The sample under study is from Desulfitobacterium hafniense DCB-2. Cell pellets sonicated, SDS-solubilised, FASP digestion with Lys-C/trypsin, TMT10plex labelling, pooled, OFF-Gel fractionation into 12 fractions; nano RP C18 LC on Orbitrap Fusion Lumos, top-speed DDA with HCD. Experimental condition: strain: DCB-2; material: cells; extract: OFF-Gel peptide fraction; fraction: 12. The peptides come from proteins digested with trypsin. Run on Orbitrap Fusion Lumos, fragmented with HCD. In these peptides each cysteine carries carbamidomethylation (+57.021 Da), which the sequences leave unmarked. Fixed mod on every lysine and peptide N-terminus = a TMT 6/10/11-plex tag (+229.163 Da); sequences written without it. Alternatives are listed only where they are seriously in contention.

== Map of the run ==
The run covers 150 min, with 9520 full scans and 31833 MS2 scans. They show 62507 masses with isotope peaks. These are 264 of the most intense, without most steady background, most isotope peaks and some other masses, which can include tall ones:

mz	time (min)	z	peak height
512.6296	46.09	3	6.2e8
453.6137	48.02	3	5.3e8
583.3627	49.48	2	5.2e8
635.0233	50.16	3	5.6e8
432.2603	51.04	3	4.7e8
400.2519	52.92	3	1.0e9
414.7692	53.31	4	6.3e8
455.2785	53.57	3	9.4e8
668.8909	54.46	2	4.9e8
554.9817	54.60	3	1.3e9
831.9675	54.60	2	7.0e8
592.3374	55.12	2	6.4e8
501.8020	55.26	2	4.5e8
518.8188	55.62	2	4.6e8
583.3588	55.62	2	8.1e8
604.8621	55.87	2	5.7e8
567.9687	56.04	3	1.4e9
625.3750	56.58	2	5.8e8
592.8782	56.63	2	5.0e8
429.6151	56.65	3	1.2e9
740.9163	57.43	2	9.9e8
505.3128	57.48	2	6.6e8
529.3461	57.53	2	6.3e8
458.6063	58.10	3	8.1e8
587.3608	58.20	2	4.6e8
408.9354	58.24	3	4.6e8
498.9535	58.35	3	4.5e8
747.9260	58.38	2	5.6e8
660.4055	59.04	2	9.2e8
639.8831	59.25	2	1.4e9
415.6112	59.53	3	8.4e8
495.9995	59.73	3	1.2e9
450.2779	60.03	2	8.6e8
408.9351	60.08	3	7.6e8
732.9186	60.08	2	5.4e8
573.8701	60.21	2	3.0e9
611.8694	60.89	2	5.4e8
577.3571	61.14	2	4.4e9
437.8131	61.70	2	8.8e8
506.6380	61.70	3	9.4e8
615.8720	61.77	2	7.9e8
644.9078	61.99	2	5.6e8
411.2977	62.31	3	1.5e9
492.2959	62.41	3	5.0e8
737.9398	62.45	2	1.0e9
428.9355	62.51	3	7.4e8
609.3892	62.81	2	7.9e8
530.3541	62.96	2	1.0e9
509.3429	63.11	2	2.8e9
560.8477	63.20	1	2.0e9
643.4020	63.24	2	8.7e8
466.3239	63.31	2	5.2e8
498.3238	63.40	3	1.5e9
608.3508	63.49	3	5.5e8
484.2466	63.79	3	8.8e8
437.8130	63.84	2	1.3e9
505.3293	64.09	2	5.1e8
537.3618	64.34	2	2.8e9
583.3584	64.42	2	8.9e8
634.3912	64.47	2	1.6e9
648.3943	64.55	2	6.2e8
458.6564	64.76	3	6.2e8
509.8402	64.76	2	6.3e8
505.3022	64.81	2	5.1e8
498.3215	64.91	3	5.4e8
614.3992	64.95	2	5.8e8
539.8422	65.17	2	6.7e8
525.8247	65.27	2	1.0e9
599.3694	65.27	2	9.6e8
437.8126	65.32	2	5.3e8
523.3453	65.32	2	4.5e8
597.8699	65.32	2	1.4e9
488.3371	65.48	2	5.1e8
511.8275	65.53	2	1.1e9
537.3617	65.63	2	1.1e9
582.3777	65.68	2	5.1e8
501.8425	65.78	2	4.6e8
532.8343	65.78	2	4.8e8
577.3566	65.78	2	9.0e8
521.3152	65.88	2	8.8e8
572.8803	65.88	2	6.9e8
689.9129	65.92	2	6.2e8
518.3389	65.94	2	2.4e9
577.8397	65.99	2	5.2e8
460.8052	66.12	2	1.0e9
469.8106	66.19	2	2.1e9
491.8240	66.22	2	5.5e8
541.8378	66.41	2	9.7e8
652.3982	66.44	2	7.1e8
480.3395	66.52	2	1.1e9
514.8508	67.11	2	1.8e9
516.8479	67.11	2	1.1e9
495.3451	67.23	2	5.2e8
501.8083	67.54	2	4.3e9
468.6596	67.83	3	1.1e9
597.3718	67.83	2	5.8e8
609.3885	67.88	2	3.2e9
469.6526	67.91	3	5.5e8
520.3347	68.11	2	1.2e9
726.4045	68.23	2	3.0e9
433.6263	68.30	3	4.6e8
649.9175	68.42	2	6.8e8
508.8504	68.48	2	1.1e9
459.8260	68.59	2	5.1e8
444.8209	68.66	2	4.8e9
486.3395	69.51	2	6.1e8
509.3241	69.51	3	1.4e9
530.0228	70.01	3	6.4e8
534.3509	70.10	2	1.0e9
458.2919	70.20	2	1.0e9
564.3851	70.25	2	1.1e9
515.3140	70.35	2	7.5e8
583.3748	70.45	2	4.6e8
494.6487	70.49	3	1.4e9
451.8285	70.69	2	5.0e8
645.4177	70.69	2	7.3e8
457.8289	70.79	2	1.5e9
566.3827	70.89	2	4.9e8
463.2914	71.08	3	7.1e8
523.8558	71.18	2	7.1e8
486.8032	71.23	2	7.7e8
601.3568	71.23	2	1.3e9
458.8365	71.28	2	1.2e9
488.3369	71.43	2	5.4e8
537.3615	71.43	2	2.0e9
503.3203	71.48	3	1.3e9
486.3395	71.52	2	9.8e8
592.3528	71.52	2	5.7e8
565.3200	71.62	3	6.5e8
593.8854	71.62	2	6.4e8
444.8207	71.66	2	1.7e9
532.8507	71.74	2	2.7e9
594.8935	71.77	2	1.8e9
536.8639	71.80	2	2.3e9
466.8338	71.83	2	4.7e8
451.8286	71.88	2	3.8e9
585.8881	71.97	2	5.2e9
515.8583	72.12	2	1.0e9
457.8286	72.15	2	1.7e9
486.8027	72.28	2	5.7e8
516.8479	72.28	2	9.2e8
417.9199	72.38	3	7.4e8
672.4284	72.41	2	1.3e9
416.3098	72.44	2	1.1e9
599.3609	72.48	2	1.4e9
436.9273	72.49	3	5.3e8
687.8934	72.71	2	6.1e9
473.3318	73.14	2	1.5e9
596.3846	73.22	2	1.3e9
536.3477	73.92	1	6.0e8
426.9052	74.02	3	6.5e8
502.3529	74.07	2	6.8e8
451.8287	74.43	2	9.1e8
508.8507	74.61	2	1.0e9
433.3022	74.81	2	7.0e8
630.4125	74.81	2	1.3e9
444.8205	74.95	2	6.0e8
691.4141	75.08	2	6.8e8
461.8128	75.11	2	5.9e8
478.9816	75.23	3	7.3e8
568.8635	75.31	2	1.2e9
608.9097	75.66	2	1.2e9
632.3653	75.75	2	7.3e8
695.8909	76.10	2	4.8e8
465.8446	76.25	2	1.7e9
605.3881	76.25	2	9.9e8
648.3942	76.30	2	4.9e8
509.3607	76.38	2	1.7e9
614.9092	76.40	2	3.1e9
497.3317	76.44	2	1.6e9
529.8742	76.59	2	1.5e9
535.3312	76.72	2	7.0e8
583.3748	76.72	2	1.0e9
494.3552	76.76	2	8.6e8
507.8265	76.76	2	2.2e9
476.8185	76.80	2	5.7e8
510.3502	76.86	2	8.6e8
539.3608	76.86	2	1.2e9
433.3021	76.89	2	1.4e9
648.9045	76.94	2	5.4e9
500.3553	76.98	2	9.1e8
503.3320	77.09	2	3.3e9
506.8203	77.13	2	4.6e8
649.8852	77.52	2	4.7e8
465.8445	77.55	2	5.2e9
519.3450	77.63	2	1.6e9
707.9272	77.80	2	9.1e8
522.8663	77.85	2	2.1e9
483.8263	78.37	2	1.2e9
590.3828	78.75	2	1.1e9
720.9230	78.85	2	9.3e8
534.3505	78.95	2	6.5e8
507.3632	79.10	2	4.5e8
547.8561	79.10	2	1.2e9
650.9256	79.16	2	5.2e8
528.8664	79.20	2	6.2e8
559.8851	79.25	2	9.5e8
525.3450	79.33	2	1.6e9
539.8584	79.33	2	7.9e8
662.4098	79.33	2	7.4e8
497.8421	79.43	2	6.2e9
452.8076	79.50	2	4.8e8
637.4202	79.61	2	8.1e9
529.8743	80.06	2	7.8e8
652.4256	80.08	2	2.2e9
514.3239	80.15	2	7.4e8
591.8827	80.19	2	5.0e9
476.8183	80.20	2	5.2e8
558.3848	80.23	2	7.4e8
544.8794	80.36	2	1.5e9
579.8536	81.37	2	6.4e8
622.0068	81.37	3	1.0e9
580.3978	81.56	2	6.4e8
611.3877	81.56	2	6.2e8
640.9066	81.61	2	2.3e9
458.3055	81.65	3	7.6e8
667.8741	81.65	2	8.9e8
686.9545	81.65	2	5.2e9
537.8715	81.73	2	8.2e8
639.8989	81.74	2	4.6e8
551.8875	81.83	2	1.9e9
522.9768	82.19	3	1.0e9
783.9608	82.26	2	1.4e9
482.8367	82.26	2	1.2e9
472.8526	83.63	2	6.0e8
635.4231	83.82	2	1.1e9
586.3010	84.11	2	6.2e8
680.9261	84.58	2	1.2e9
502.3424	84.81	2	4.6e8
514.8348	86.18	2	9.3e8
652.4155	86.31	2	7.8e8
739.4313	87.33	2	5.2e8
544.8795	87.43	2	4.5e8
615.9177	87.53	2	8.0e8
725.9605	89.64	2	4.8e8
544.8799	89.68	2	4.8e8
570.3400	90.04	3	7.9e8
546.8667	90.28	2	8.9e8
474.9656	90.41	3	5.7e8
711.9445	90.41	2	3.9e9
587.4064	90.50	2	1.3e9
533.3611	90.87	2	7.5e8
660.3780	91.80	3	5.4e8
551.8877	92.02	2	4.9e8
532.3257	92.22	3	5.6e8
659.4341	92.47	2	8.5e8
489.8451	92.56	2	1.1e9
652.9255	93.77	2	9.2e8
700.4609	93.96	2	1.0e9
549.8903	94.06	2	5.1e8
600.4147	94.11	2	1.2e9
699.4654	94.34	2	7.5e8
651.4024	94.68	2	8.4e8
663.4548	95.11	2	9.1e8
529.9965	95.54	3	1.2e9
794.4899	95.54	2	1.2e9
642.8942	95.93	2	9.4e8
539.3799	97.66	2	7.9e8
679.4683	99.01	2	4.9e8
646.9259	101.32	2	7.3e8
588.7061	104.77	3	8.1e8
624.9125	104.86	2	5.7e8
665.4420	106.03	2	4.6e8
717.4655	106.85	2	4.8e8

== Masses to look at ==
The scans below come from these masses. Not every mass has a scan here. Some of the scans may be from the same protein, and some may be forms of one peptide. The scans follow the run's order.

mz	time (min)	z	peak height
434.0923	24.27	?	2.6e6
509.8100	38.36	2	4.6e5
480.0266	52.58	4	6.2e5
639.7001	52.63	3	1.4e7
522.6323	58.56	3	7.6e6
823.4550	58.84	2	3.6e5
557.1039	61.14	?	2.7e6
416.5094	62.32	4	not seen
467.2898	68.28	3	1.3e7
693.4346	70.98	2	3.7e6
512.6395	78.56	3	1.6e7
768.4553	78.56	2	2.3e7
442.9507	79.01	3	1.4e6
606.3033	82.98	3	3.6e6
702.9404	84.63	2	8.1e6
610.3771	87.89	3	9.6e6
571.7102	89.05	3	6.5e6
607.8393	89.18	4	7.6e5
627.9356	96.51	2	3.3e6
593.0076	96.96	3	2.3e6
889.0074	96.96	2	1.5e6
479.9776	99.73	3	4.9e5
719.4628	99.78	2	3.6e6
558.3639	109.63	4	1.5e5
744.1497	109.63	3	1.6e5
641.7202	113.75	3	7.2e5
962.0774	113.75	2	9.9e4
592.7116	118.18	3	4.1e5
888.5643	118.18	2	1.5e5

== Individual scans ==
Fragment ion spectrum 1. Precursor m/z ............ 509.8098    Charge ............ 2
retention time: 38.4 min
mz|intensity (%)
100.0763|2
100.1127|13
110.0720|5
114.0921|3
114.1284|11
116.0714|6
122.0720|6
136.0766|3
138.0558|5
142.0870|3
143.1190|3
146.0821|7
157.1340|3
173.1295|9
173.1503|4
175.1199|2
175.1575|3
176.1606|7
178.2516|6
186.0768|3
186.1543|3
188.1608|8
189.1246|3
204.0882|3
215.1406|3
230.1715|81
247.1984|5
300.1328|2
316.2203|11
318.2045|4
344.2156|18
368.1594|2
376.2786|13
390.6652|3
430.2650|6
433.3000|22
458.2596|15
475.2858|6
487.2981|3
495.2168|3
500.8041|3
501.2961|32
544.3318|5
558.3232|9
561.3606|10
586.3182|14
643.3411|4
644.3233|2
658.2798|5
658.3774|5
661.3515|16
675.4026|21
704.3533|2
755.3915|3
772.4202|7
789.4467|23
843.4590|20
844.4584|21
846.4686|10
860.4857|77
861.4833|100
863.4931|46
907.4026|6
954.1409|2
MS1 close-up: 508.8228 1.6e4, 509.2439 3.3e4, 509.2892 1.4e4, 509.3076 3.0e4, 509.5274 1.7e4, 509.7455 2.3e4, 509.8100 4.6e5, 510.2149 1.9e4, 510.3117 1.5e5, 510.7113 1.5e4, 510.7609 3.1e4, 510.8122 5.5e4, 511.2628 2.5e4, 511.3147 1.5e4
Shortlist:
  GGNGAGK (high)
Peaks accounted for: tag ion at 230.1715; precursor-NH3++ at 501.2961; y2 at 433.3000; y5 at 675.4026; b2 at 344.2156; b3 at 458.2596; b5 at 586.3182; y1 at 376.2786; a2 at 316.2203; y4 at 561.3606; a5 at 558.3232; a3 at 430.2650; y5-NH3 at 658.3774; y4-NH3 at 544.3318; b6 at 643.3411; precursor-H2O++ at 500.8041; int GNGA at 300.1328

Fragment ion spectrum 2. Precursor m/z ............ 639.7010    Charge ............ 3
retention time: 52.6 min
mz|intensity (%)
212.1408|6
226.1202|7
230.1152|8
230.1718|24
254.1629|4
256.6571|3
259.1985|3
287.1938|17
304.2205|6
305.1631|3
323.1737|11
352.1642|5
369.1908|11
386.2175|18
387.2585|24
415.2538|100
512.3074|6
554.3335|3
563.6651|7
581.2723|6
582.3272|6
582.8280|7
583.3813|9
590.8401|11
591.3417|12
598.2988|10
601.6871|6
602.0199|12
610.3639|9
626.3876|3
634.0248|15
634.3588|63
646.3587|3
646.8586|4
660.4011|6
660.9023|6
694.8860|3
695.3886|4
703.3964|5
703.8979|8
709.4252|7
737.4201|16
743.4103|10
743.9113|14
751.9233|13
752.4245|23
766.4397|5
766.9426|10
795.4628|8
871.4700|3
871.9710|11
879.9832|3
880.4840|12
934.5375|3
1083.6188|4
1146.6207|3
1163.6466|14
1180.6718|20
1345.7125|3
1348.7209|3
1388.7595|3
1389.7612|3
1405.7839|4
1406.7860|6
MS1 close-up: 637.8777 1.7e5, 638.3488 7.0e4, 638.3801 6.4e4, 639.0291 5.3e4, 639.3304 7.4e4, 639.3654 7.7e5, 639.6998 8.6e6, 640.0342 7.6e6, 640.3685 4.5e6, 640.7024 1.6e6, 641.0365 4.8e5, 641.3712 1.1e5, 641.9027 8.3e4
Shortlist:
  GQPPQPGAKPDRPN (very high)
Peaks accounted for: b2 at 415.2538; a2 at 387.2585; tag ion at 230.1718; y12++ isotope at 752.4245; y9 at 1180.6718; y3 at 386.2175; b1 at 287.1938; b5 at 737.4201; precursor-NH3+++ at 634.0248; y9-NH3 at 1163.6466; y12-NH3++ isotope at 743.9113; y12++ at 751.9233; y9++ isotope at 591.3417; y9++ at 590.8401; y3-NH3 at 369.1908; int QPP at 323.1737; y12-NH3++ at 743.4103; y5 at 598.2988; int PGAK at 583.3813; y2 at 230.1152; int PGAKPD at 795.4628; y11++ isotope at 703.8979; a5 at 709.4252; y9-NH3++ isotope at 582.8280; int QP at 226.1202; y11 isotope at 1406.7860; y9-NH3++ at 582.3272; b3 at 512.3074; y5-NH3 at 581.2723; b9++ isotope at 660.9023; b9++ at 660.4011; b11++ at 766.4397; y11++ at 703.3964; int RP at 254.1629; y11 at 1405.7839; y11-NH3++ isotope at 695.3886; y8 at 1083.6188; y10-NH3++ isotope at 646.8586; a1 at 259.1985; y10-NH3++ at 646.3587; y11-NH3 isotope at 1389.7612; y11-NH3 at 1388.7595; y11-NH3++ at 694.8860

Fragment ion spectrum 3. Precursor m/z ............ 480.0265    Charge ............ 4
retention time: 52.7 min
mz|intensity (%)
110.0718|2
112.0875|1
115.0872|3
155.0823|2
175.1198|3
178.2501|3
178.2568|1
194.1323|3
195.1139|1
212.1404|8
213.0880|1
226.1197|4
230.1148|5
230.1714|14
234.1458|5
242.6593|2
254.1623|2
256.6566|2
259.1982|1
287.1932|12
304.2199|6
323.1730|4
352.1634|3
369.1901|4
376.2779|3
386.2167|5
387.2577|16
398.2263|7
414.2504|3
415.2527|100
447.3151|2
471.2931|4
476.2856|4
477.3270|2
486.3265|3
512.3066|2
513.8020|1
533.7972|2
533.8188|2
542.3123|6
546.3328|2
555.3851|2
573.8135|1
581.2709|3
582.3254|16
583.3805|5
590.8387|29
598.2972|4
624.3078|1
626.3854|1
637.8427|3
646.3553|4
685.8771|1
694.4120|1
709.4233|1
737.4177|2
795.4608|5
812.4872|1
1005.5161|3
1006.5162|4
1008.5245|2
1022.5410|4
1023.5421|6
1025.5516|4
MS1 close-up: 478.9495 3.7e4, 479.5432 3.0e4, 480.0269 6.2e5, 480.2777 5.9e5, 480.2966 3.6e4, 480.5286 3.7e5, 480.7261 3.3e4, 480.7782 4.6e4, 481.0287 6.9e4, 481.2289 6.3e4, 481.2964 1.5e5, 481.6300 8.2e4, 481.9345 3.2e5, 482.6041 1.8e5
Same neutral mass as scan 2, at another charge and at about the same time. The peaks in common include that scan's b1, b2, b3, b5, y2, y3, y5 and y9++.
Shortlist:
  GQPPQPGAKPDRPN (very high)
Peaks accounted for: b2 at 415.2527; y9++ at 590.8387; a2 at 387.2577; y9-NH3++ at 582.3254; tag ion at 230.1714; b1 at 287.1932; b2-NH3 at 398.2263; y8++ at 542.3123; y3 at 386.2167; int PGAK at 583.3805; int PGAKPD at 795.4608; y2 at 230.1148; y5 at 598.2972; int QPP at 323.1730; int QP at 226.1197; y3-NH3 at 369.1901; y10-NH3++ at 646.3553; int GAK at 486.3265; y5-NH3 at 581.2709; b5 at 737.4177; b3 at 512.3066; y8-NH3++ at 533.7972; int PG at 155.0823; int RP at 254.1623; a5 at 709.4233; int PP at 195.1139; y7++ at 513.8020; imm(R-NH3) at 112.0875; y2-NH3 at 213.0880; a1 at 259.1982

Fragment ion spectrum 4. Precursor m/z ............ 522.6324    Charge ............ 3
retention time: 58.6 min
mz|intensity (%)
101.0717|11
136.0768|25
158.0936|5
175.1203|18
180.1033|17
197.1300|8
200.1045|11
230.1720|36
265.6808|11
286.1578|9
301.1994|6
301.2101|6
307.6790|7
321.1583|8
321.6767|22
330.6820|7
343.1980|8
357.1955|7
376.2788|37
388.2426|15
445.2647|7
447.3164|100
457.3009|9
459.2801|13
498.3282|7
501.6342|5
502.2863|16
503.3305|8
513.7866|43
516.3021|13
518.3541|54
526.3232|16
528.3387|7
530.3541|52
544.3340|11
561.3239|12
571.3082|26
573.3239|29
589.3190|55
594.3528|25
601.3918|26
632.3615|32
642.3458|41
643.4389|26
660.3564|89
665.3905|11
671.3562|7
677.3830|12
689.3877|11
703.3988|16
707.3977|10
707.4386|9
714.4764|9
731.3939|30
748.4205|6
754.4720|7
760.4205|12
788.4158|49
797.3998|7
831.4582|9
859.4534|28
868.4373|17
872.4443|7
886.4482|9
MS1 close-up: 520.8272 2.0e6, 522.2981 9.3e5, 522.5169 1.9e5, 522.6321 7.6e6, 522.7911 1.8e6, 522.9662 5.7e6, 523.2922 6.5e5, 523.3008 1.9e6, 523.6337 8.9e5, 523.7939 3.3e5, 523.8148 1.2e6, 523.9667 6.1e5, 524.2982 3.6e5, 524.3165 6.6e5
Shortlist: unassigned

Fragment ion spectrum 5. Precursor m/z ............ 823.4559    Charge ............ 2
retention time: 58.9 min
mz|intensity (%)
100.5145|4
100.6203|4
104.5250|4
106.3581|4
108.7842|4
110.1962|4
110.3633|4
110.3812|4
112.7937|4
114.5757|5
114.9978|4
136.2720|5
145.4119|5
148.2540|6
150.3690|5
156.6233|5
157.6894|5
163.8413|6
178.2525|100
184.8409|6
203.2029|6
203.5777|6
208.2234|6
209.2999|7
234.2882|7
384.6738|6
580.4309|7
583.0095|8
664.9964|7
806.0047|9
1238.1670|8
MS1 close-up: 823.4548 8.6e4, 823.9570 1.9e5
Shortlist: none found

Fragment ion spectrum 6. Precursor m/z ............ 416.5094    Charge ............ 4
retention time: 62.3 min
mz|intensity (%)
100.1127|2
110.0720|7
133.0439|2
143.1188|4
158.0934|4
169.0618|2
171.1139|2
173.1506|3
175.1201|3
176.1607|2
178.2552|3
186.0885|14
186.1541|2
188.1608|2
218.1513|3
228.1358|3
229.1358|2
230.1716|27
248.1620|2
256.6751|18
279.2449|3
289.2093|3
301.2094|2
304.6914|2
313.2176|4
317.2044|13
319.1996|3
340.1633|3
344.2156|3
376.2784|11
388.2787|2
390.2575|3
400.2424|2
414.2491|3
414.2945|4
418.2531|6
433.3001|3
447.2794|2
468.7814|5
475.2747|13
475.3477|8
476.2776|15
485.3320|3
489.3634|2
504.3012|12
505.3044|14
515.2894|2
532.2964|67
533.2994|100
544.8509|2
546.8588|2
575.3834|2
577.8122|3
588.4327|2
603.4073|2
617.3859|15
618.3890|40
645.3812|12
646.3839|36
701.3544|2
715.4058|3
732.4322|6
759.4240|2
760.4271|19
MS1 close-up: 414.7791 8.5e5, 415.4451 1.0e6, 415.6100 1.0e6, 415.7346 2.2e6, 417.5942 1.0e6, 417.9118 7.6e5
Shortlist: unassigned

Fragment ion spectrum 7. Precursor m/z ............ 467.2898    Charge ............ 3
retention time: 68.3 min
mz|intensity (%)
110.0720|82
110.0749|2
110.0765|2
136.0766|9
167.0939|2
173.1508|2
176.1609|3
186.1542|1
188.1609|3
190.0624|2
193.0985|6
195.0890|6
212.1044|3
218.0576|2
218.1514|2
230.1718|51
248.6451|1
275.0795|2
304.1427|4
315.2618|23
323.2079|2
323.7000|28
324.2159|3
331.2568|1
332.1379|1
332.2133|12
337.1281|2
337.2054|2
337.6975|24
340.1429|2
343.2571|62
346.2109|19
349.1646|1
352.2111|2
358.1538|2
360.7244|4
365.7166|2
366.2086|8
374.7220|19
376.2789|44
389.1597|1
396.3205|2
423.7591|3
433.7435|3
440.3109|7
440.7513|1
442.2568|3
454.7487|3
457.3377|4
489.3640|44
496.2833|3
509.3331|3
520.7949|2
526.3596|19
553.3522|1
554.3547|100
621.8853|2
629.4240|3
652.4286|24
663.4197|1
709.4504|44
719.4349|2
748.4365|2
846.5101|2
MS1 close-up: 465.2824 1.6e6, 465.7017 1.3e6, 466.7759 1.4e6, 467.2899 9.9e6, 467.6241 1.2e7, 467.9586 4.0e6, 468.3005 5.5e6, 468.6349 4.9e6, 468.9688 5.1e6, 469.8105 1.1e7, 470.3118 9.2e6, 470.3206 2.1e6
Shortlist:
  IPNHGYLK (very high)
Peaks accounted for: b3 at 554.3547; imm(H) at 110.0720; b1 at 343.2571; tag ion at 230.1718; y1 at 376.2789; y2 at 489.3640; y4 at 709.4504; b4-NH3++ at 337.6975; y3 at 652.4286; a1 at 315.2618; b5++ at 374.7220; a3 at 526.3596; b4++ at 346.2109; imm(Y) at 136.0766; b5-NH3++ at 366.2086; b2 at 440.3109; int HG at 195.0890; y5++ at 423.7591; int PN at 212.1044; int HG-CO at 167.0939; b5-H2O++ at 365.7166; y7-NH3++ at 520.7949; b5 at 748.4365; b4-H2O++ at 337.2054; y5 at 846.5101; int HGY at 358.1538; int PNH at 349.1646

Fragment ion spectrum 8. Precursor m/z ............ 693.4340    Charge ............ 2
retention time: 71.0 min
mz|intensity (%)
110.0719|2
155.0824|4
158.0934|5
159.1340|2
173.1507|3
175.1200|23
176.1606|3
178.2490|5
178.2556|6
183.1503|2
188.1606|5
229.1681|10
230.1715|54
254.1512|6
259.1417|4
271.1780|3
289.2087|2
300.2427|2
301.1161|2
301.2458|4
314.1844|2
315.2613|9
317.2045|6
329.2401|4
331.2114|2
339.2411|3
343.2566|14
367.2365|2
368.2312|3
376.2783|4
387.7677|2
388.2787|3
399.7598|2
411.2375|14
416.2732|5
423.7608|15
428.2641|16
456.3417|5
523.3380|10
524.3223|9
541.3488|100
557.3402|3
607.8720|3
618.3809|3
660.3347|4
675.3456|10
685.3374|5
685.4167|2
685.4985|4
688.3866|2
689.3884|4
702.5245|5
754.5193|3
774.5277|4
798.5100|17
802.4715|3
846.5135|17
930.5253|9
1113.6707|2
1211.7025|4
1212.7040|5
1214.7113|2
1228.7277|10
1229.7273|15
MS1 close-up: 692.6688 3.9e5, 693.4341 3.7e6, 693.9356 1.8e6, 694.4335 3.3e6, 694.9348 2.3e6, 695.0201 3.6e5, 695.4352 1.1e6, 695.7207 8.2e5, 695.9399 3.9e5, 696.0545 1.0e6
Shortlist:
  ILPSQNQK (very low)
Peaks accounted for: tag ion at 230.1715; b1 at 343.2566; a1 at 315.2613; y6 at 930.5253; b2 at 456.3417; y1 at 376.2783; y3 at 618.3809

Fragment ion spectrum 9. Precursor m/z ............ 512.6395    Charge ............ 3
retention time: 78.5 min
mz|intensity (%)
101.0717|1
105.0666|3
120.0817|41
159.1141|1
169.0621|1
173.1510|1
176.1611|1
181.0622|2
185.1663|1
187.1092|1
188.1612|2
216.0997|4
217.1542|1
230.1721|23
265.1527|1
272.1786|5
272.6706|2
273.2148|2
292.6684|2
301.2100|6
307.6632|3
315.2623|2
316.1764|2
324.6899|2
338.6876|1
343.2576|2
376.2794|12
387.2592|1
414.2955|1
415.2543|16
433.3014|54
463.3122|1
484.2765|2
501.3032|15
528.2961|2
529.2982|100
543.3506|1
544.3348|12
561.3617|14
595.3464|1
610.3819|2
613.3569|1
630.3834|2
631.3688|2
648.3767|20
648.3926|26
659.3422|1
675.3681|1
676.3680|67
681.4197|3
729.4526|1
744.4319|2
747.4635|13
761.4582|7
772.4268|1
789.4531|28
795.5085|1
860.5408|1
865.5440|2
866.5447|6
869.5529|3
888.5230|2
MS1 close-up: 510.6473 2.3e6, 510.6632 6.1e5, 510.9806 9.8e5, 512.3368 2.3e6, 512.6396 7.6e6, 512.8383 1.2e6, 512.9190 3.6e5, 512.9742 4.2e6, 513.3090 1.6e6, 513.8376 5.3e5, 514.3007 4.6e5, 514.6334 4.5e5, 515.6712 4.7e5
Shortlist:
  ANNFLVSQGK (very high)
Peaks accounted for: b3 at 529.2982; b4 at 676.3680; y2 at 433.3014; imm(F) at 120.0817; b5 at 789.4531; y4 at 648.3926; tag ion at 230.1721; a4 at 648.3767; b2 at 415.2543; a3 at 501.3032; y3 at 561.3617; y5 at 747.4635; y1 at 376.2794; y3-NH3 at 544.3348; a5 at 761.4582; b1 at 301.2100; int SQ at 216.0997; b6 at 888.5230; a1 at 273.2148; y4-NH3 at 631.3688; y4-H2O at 630.3834; y3-NH3++ at 272.6706; b5-NH3 at 772.4268; a2 at 387.2592; y6 at 860.5408; int VS at 187.1092; y2++ at 217.1542; y5-H2O at 729.4526; y3-H2O at 543.3506; b4-NH3 at 659.3422; int VS-CO at 159.1141; imm(Q) at 101.0717

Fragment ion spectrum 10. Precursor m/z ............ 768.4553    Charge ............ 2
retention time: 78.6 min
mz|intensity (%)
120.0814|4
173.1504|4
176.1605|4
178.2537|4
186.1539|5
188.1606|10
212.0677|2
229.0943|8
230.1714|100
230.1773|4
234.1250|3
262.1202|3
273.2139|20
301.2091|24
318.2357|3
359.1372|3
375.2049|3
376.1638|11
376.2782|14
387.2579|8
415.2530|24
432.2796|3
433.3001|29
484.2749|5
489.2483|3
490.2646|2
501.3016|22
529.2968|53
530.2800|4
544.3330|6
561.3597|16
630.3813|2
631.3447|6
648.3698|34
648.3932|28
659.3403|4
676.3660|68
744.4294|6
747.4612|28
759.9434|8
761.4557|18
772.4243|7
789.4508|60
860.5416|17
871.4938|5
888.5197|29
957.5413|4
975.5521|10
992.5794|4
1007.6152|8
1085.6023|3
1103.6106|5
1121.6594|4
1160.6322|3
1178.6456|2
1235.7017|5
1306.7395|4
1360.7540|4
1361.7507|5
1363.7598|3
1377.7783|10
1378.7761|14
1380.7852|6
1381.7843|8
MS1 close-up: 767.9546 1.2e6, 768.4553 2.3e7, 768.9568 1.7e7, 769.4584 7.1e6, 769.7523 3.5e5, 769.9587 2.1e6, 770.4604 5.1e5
Same neutral mass as scan 9, at another charge and at about the same time. Shared peaks include that scan's b5, b6, y1, y2, y3, y4, y5 and y6.
Shortlist:
  ANNFLVSQGK (very high)
Peaks accounted for: tag ion at 230.1714; b4 at 676.3660; b5 at 789.4508; b3 at 529.2968; a4 at 648.3698; b6 at 888.5197; y2 at 433.3001; y4 at 648.3932; y5 at 747.4612; b1 at 301.2091; b2 at 415.2530; a3 at 501.3016; a1 at 273.2139; a5 at 761.4557; y6 at 860.5416; y3 at 561.3597; y1 at 376.2782; int NNF at 376.1638; b7 at 975.5521; int NN at 229.0943; a2 at 387.2579; y7 at 1007.6152; precursor-NH3++ at 759.9434; b5-NH3 at 772.4243; y3-NH3 at 544.3330; y9 at 1235.7017; b6-NH3 at 871.4938; b8 at 1103.6106; imm(F) at 120.0814; b7-H2O at 957.5413; y8 at 1121.6594; b4-NH3 at 659.3403; int NF-CO at 234.1250; int NF at 262.1202; int NFL at 375.2049; int NNFL at 489.2483; b9 at 1160.6322; b8-H2O at 1085.6023; y4-H2O at 630.3813

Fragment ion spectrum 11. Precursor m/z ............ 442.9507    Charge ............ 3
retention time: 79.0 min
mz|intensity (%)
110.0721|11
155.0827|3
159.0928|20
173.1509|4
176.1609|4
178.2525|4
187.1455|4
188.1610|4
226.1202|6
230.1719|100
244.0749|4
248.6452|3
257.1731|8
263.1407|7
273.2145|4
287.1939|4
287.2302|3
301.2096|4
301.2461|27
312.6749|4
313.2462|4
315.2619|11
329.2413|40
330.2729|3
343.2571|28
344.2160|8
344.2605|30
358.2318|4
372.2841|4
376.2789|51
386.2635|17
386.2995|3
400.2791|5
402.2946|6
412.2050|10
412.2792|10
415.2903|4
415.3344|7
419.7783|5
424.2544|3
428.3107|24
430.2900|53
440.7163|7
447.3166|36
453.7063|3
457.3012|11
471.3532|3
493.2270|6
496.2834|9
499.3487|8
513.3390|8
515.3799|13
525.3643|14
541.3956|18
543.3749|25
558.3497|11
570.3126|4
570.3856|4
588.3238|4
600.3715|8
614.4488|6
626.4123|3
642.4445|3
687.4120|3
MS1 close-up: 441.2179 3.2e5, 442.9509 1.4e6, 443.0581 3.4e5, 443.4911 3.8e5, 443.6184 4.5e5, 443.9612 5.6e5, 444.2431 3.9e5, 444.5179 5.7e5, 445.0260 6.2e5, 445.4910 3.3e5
Shortlist:
  VVLWSHK (very high)
Peaks accounted for: tag ion at 230.1719; y1 at 376.2789; b1 at 329.2413; a1 at 301.2461; b2 at 428.3107; imm(W) at 159.0928; b3 at 541.3956; imm(H) at 110.0721; y2 at 513.3390; y3 at 600.3715; y2++ at 257.1731

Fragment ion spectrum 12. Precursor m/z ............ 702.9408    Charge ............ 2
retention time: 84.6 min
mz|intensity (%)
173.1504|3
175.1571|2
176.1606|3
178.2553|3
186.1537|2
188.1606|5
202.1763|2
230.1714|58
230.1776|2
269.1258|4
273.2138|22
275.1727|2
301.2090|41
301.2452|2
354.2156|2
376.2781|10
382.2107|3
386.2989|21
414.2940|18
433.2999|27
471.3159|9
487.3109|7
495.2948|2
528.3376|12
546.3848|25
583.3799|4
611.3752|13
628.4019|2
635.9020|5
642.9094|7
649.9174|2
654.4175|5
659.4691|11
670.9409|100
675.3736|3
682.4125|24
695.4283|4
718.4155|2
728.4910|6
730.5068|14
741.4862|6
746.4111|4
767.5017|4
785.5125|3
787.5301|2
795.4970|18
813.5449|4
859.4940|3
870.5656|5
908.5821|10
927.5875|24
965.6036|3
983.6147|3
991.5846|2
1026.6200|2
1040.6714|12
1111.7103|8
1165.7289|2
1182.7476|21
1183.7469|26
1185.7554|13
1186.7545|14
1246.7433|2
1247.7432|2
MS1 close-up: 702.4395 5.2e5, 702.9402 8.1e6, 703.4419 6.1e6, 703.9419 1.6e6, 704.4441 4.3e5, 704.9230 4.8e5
Shortlist:
  AIGGM[Oxidation]AILGK (very high)
Peaks accounted for: precursor-CH4SO++ at 670.9409; tag ion at 230.1714; b1 at 301.2090; y2 at 433.2999; y3 at 546.3848; y8-CH4SO at 927.5875; b6-CH4SO at 682.4125; a1 at 273.2138; a2 at 386.2989; b7-CH4SO at 795.4970; b2 at 414.2940; y5 at 730.5068; b5-CH4SO at 611.3752; y9-CH4SO at 1040.6714; b4 at 528.3376; y4 at 659.4691; b8-CH4SO at 908.5821; y1 at 376.2781; b3 at 471.3159; y7-CH4SO at 870.5656; b6 at 746.4111; y6-CH4SO at 813.5449; b5 at 675.3736; b9-CH4SO at 965.6036; b7 at 859.4940; a6 at 718.4155; y8 at 991.5846

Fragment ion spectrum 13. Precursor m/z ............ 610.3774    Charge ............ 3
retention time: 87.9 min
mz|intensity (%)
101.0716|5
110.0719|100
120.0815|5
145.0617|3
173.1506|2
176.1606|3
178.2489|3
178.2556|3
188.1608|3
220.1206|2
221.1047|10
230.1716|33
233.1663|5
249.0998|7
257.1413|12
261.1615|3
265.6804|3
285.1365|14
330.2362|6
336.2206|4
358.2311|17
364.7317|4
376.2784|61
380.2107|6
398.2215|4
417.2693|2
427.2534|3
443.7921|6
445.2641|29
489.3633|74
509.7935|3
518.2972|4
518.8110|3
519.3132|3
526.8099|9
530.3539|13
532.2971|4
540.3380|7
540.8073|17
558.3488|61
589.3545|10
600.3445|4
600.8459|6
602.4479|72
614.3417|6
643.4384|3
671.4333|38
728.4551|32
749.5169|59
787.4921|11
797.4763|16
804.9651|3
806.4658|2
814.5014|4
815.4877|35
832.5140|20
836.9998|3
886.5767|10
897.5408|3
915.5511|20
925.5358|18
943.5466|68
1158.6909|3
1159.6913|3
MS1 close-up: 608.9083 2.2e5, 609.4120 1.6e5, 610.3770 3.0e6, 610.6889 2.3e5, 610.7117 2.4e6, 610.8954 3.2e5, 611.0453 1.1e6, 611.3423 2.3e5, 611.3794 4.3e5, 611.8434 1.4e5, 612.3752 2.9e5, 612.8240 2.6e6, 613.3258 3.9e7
Shortlist:
  QSIIGSQHFIIK (very high)
Peaks accounted for: imm(H) at 110.0719; y2 at 489.3633; y3 at 602.4479; b7 at 943.5466; y1 at 376.2784; b3 at 558.3488; y4 at 749.5169; b4 at 671.4333; b6 at 815.4877; tag ion at 230.1716; b5 at 728.4551; b2 at 445.2641; a7 at 915.5511; b7-H2O at 925.5358; b1 at 358.2311; b8++ at 540.8073; b6-H2O at 797.4763; int HF at 285.1365; a3 at 530.3539; int HF-CO at 257.1413; a6 at 787.4921; y5 at 886.5767; b3-H2O at 540.3380; b9++ at 614.3417; y5++ at 443.7921; a1 at 330.2362; imm(F) at 120.0815; imm(Q) at 101.0716; int FI-CO at 233.1663; b8-NH3++ at 532.2971; int HFI at 398.2215; a4 at 643.4384; int FI at 261.1615; y8 isotope at 1159.6913; int GS at 145.0617; y8 at 1158.6909; b2-H2O at 427.2534; a2 at 417.2693

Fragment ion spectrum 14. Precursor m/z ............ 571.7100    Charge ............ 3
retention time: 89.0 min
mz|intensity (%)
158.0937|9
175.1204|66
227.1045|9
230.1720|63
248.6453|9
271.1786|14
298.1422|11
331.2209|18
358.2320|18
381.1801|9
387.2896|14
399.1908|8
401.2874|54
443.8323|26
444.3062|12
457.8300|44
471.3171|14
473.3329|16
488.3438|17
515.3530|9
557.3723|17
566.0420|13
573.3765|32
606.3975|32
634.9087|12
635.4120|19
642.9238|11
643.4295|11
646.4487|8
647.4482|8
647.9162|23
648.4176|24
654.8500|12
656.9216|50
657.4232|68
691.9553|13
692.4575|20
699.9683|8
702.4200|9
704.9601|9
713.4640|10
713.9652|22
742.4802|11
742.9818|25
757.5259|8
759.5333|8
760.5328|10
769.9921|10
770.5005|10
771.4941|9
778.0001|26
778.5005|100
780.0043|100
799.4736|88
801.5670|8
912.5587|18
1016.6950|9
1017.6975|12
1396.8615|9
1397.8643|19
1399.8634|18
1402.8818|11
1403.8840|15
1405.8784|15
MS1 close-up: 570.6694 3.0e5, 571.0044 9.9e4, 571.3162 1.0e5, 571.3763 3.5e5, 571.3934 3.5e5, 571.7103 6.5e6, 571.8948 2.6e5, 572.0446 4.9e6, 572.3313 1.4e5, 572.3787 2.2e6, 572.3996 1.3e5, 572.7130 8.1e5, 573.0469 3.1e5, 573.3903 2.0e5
Shortlist:
  TLKIPEATIIR (very high)
Peaks accounted for: y7 at 799.4736; b8++ isotope at 657.4232; y1 at 175.1204; tag ion at 230.1720; y3 at 401.2874; b8++ at 656.9216; b4++ at 457.8300; y5 at 573.3765; b7++ at 606.3975; b8-H2O++ isotope at 648.4176; b8-H2O++ at 647.9162; y10++ isotope at 692.4575; y9++ at 635.4120; y8 at 912.5587; b1 at 331.2209; y2-NH3 at 271.1786; y10++ at 691.9553; b2 at 444.3062; int PEA at 298.1422; b9++ at 713.4640; y1-NH3 at 158.0937; y6 at 702.4200; b3 at 801.5670; int PEAT at 399.1908

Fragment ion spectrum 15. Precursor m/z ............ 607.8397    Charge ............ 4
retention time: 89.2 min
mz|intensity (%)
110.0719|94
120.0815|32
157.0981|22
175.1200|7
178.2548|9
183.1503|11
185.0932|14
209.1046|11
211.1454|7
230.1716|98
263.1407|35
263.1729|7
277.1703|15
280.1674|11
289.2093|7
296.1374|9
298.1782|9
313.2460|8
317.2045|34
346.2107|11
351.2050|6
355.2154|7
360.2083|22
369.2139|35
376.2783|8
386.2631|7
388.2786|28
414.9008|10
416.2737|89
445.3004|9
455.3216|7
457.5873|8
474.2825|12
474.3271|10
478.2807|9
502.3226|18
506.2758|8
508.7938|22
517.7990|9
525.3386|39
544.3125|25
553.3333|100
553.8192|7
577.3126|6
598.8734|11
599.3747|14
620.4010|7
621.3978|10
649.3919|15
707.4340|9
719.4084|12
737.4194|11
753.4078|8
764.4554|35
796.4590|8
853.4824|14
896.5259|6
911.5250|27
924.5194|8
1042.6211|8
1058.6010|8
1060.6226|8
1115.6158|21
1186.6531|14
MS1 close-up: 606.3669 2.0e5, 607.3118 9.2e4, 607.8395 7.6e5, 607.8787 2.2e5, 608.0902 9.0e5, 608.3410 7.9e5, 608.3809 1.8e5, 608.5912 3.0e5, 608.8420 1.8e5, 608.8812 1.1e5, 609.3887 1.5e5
Shortlist:
  SVHPSPLSAHAGFFGSKPF (very high)
Peaks accounted for: b3 at 553.3333; tag ion at 230.1716; imm(H) at 110.0719; b2 at 416.2737; a3 at 525.3386; b5++ at 369.2139; y2 at 263.1407; y5 at 764.4554; b1 at 317.2045; imm(F) at 120.0815; a2 at 388.2786; y6 at 911.5250; b9-H2O++ at 544.3125; int PS-CO at 157.0981; b8-H2O++ at 508.7938; b5-H2O++ at 360.2083; y8 at 1115.6158; int GSK at 502.3226; b3++ at 277.1703; int FGSK at 649.3919; y9 at 1186.6531; int GSKP at 599.3747; int PS at 185.0932; b7++ at 474.2825; b5-H2O at 719.4084; b5 at 737.4194; int SPL-H2O at 280.1674; int AH at 209.1046; int PL-CO at 183.1503; b10+++ at 414.9008; int SK at 445.3004; y4 at 707.4340; b8++ at 517.7990; int SPL at 298.1782; int SAH at 296.1374; b12+++ at 457.5873; y7 at 1058.6010; int PLSAH at 506.2758; a1 at 289.2093; int KP at 455.3216; int PL at 211.1454; y3 at 620.4010; int PLSAHA at 577.3126

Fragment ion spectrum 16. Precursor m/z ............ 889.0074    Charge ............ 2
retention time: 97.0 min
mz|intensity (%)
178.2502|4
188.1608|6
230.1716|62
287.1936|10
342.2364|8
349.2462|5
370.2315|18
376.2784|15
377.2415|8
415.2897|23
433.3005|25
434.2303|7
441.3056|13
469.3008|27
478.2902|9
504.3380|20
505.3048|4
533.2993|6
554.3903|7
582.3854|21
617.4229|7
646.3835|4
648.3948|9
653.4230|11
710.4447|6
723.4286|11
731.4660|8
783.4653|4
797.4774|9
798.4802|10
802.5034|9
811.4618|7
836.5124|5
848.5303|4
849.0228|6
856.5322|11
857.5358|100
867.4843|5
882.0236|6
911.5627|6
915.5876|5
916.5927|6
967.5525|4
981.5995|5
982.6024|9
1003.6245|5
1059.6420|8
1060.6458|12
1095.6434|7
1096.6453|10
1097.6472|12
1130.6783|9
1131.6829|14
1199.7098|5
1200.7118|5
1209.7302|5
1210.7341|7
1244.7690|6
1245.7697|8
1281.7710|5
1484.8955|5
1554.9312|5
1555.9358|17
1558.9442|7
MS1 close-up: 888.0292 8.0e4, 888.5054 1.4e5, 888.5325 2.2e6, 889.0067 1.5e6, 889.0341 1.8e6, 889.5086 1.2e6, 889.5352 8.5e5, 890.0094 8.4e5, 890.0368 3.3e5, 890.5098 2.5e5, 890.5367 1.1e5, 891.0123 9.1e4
Shortlist:
  FTIGYVGSPSYK (high)
Peaks accounted for: tag ion at 230.1716; y1 at 376.2784; y4 at 723.4286; b4 at 648.3948; b2 at 478.2902; b1 at 377.2415; b5 at 811.4618; y6 at 867.4843; a1 at 349.2462; a5 at 783.4653; b7 at 967.5525
Probable second peptide in the scan: GM[Oxidation]VIAGSLANLAGK, 2+, precursor 888.53. Ions: y2 at 433.3005; b2 at 434.2303; y3 at 504.3380; b3 at 533.2993; y4 at 617.4229; b4 at 646.3835; y5 at 731.4660; y6 at 802.5034; y7 at 915.5876; y9 at 1059.6420; y10 at 1130.6783

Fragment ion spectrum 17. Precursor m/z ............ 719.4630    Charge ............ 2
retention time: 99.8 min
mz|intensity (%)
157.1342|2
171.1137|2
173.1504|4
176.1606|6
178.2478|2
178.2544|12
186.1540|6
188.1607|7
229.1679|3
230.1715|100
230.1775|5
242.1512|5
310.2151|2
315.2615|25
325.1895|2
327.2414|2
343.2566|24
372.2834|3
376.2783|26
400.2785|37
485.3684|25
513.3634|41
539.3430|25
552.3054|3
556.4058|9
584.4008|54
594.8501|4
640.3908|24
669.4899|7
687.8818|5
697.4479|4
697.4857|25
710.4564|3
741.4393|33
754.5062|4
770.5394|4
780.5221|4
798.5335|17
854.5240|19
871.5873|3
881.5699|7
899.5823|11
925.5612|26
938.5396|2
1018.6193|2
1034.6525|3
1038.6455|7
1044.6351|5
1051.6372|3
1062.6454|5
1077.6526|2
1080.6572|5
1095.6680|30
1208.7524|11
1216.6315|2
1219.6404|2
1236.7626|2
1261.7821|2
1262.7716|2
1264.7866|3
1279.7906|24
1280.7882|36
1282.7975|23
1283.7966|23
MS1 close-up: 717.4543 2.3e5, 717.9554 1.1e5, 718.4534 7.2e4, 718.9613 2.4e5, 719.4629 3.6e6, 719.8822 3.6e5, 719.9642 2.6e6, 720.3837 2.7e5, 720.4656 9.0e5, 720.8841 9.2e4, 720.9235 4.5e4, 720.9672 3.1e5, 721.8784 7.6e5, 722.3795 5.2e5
Shortlist:
  LGLALTTYK (very high)
Peaks accounted for: tag ion at 230.1715; b4 at 584.4008; b3 at 513.3634; b2 at 400.2785; y4 at 741.4393; y8 at 1095.6680; y1 at 376.2783; y6 at 925.5612; a1 at 315.2615; y2 at 539.3430; b5 at 697.4857; a3 at 485.3684; b1 at 343.2566; y3 at 640.3908; y5 at 854.5240; b6 at 798.5335; b7 at 899.5823; a4 at 556.4058; b7-H2O at 881.5699; y7 at 1038.6455; a5 at 669.4899; b8 at 1062.6454; int GLA at 242.1512; b8-H2O at 1044.6351; b6-H2O at 780.5221; a6 at 770.5394; a7 at 871.5873; precursor-H2O++ at 710.4564; a8 at 1034.6525; a2 at 372.2834; y8-H2O at 1077.6526; int GL at 171.1137

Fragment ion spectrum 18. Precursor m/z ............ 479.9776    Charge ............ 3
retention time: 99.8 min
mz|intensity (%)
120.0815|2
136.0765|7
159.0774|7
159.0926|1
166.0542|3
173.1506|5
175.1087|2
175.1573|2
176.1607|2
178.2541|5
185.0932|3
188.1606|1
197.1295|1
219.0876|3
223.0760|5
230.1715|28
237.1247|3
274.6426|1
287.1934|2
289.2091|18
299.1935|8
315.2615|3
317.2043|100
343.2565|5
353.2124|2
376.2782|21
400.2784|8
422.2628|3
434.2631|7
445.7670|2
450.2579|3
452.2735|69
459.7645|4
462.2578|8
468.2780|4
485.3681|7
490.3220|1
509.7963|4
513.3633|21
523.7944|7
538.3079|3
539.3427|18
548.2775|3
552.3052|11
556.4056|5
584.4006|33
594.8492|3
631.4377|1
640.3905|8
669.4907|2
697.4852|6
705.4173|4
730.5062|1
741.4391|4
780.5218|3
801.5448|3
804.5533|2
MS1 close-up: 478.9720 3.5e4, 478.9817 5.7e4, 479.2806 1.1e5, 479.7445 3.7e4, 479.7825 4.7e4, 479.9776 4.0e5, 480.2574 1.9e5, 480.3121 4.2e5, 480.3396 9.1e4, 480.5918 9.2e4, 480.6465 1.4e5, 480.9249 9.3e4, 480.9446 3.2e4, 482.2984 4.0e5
The same neutral mass as scan 17, in a different charge state and at about the same time. Shared peaks include scan 17's b2, b3, b4, b5, y1, y2, y3 and y4.
Shortlist:
  LGLALTTYK (very high)
Peaks accounted for: b4 at 584.4006; tag ion at 230.1715; y1 at 376.2782; b3 at 513.3633; y2 at 539.3427; y3 at 640.3905; b2 at 400.2784; imm(Y) at 136.0765; a3 at 485.3681; b5 at 697.4852; a4 at 556.4056; b1 at 343.2565; y4 at 741.4391; b6-H2O at 780.5218; a1 at 315.2615; a5 at 669.4907

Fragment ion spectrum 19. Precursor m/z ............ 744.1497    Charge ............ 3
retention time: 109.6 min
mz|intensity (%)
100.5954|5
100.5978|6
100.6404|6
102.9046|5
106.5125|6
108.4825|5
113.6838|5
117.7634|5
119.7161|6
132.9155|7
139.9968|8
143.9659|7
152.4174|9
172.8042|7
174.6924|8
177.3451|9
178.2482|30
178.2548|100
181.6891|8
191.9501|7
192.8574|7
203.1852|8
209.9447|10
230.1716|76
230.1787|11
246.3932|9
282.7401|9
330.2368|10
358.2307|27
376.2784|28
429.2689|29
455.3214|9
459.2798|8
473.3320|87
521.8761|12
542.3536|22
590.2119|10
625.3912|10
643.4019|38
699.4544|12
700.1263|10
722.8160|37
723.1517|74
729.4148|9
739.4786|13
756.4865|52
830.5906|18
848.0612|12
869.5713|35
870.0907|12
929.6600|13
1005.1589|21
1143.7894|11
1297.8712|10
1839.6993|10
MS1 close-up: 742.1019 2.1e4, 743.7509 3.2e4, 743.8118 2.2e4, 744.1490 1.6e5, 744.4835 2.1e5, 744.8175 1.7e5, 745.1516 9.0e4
Shortlist:
  QALTLLM[Oxidation]ATLVKPK (very high)
Peaks accounted for: y2 at 473.3320; tag ion at 230.1716; precursor-CH4SO+++ isotope at 723.1517; b5 at 756.4865; b4 at 643.4019; precursor-CH4SO+++ at 722.8160; b6 at 869.5713; b2 at 429.2689; y1 at 376.2784; b1 at 358.2307; b3 at 542.3536; y3 at 830.5906; y4 at 929.6600; y5++ at 521.8761; y6 at 1143.7894; y8-CH4SO at 1297.8712; a1 at 330.2368; b4-H2O at 625.3912; y2-H2O at 455.3214

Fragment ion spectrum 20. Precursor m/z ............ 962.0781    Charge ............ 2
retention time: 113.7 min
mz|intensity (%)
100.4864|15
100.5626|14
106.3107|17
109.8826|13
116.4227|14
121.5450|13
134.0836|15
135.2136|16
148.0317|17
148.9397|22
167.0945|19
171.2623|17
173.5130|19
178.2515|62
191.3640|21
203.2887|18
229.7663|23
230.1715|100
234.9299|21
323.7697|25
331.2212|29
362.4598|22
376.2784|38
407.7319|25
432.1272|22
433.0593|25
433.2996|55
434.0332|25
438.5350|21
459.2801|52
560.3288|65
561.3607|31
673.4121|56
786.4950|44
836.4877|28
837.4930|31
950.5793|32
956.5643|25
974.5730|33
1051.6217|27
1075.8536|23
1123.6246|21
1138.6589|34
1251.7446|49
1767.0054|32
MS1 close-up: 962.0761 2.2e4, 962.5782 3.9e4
Shortlist:
  TQTILSTLFQQGK (very high)
Peaks accounted for: tag ion at 230.1715; b3 at 560.3288; b4 at 673.4121; y2 at 433.2996; b2 at 459.2801; b5 at 786.4950; y1 at 376.2784; b7 at 974.5730; y3 at 561.3607; b1 at 331.2212; y5 at 836.4877; b7-H2O at 956.5643

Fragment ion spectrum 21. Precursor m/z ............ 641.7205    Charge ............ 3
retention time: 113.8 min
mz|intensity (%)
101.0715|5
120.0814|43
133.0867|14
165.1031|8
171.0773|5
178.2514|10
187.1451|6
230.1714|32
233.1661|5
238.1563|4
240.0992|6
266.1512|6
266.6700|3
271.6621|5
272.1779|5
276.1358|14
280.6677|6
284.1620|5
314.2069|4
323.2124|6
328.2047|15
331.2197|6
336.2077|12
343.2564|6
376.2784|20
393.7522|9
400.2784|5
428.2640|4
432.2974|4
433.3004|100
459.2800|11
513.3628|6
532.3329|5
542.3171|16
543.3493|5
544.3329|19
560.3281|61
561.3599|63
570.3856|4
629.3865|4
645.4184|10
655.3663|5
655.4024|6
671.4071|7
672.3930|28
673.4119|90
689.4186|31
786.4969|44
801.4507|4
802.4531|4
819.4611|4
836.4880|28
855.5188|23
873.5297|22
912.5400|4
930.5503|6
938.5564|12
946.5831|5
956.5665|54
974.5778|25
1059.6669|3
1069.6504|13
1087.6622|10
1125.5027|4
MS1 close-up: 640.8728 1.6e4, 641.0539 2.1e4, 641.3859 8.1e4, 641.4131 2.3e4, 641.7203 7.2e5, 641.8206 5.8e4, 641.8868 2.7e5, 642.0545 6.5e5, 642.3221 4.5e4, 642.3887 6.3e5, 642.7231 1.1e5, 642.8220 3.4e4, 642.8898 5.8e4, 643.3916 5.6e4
The same neutral mass as scan 20, at another charge and at about the same time. Recurring here: that scan's b3, b4, b5, b7, y1, y2, y3 and y5.
Shortlist:
  TQTILSTLFQQGK (very high)
Peaks accounted for: y2 at 433.3004; b4 at 673.4119; y3 at 561.3599; b3 at 560.3281; b7-H2O at 956.5665; b5 at 786.4969; imm(F) at 120.0814; tag ion at 230.1714; y4 at 689.4186; y5 at 836.4880; y4-NH3 at 672.3930; b7 at 974.5778; b6-H2O at 855.5188; b6 at 873.5297; y1 at 376.2784; y3-NH3 at 544.3329; b3-H2O at 542.3171; int FQ at 276.1358; b8-H2O at 1069.6504; b2 at 459.2800; a4 at 645.4184; b8 at 1087.6622; y4-H2O at 671.4071; b1 at 331.2197; b4-H2O at 655.4024; imm(Q) at 101.0715; y3-H2O at 543.3493; a7 at 946.5831; a3 at 532.3329; y5-NH3 at 819.4611; int ILS at 314.2069; a8 at 1059.6669

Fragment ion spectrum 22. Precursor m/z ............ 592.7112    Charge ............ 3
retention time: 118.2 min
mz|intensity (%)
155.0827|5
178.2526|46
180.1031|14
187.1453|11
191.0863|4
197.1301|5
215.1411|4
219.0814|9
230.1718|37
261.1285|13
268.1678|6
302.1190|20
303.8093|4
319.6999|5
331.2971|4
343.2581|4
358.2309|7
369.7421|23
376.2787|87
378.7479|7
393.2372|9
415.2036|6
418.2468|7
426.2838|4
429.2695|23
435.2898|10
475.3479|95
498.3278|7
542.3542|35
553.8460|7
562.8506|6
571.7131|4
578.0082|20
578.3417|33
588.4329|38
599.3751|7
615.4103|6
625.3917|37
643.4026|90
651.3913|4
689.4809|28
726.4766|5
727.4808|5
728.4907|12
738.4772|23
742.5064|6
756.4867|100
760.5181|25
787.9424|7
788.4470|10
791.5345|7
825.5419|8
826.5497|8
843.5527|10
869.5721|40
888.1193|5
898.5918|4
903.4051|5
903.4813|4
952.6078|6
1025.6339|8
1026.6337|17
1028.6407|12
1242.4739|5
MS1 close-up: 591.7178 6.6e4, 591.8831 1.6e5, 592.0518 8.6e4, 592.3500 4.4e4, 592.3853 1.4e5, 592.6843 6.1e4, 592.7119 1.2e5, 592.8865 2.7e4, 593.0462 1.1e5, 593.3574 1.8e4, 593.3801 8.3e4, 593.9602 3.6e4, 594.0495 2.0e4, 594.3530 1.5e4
Against scan 19, the neutral mass is about 454.32 Da lighter. Shared peaks include that scan's b1, b2, b3, b4, b5, b6 and y1. Shifted by that mass: scan 19's y4 to 475.3479 (y2 here), y6 to 689.4809 (y4 here).
Shortlist:
  QALTLLM[Oxidation]ATLVK (very high)
Peaks accounted for: b5 at 756.4867; y2 at 475.3479; b4 at 643.4026; y1 at 376.2787; b6 at 869.5721; y3 at 588.4329; b4-H2O at 625.3917; tag ion at 230.1718; b3 at 542.3542; y4 at 689.4809; y5 at 760.5181; b2 at 429.2695; b5-H2O at 738.4772; int LM[Oxidation] at 261.1285; a5 at 728.4907; int LT-CO at 187.1453; y6-CH4SO at 843.5527; int M[Oxidation]A at 219.0814; b1 at 358.2309; b7-CH4SO at 952.6078; y5-H2O at 742.5064; a4 at 615.4103; int LT-H2O at 197.1301; int LT at 215.1411; int M[Oxidation]A-CO at 191.0863

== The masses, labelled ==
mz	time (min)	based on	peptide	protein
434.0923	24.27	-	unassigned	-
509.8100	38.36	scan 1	GGNGAGK	ABC transporter related (B8FWQ4)
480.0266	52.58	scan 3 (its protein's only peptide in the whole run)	GQPPQPGAKPDRPN	Dockerin type 1 (B8FTA4) (rests on one peptide)
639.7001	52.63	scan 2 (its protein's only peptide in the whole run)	GQPPQPGAKPDRPN	Dockerin type 1 (B8FTA4) (rests on one peptide)
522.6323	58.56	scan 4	unassigned	-
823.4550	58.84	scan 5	unassigned	-
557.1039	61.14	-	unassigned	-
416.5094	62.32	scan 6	unassigned	-
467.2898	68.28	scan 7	IPNHGYLK	ung
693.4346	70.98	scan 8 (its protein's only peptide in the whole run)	ILPSQNQK (only a guess)	Transcriptional regulator, TetR family (B8FSK2), if the peptide is right (rests on one peptide)
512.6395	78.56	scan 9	ANNFLVSQGK	ung
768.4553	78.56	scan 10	ANNFLVSQGK	ung
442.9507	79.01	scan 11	VVLWSHK	Glycosyl transferase group 1 (B8FTU2)
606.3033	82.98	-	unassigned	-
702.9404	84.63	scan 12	AIGGM[Oxidation]AILGK	Glycosyl transferase group 1 (B8FTU2)
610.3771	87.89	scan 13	QSIIGSQHFIIK	ung
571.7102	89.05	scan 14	TLKIPEATIIR	rex
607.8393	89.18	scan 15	SVHPSPLSAHAGFFGSKPF	ung
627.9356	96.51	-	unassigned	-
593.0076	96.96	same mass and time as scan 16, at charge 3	FTIGYVGSPSYK	Glycosyl transferase group 1 (B8FTU2)
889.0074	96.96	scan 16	FTIGYVGSPSYK	Glycosyl transferase group 1 (B8FTU2)
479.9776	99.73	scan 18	LGLALTTYK	rex
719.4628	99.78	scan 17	LGLALTTYK	rex
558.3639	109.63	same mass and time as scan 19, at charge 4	QALTLLM[Oxidation]ATLVKPK	ABC transporter related (B8FWQ4)
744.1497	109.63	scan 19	QALTLLM[Oxidation]ATLVKPK	ABC transporter related (B8FWQ4)
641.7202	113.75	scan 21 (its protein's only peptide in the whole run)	TQTILSTLFQQGK	Transcriptional regulator, LysR family (B8FQH9) (rests on one peptide)
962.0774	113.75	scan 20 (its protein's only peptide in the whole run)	TQTILSTLFQQGK	Transcriptional regulator, LysR family (B8FQH9) (rests on one peptide)
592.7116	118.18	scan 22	QALTLLM[Oxidation]ATLVK	ABC transporter related (B8FWQ4)
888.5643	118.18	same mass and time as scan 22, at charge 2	QALTLLM[Oxidation]ATLVK	ABC transporter related (B8FWQ4)

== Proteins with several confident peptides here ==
- Scans 1, 19 and 22: 3 peptides of ABC transporter related (Dhaf_4551, B8FWQ4). These scans cover residues 39-45 and 155-168 of its 264 residues.
- Scans 7, 9, 10, 13 and 15: 4 peptides of Uracil-DNA glycosylase (ung, B8FSV8). These scans cover residues 104-111, 171-201 and 204-213 of its 223 residues.
- Scans 11, 12 and 16: 3 peptides of Glycosyl transferase group 1 (Dhaf_4176, B8FTU2). These scans cover residues 17-26, 97-103 and 166-177 of its 353 residues.
- Scans 14, 17 and 18: 2 peptides of Redox-sensing transcriptional repressor Rex (rex, B8FVF9). These scans cover residues 3-13 and 94-102 of its 210 residues.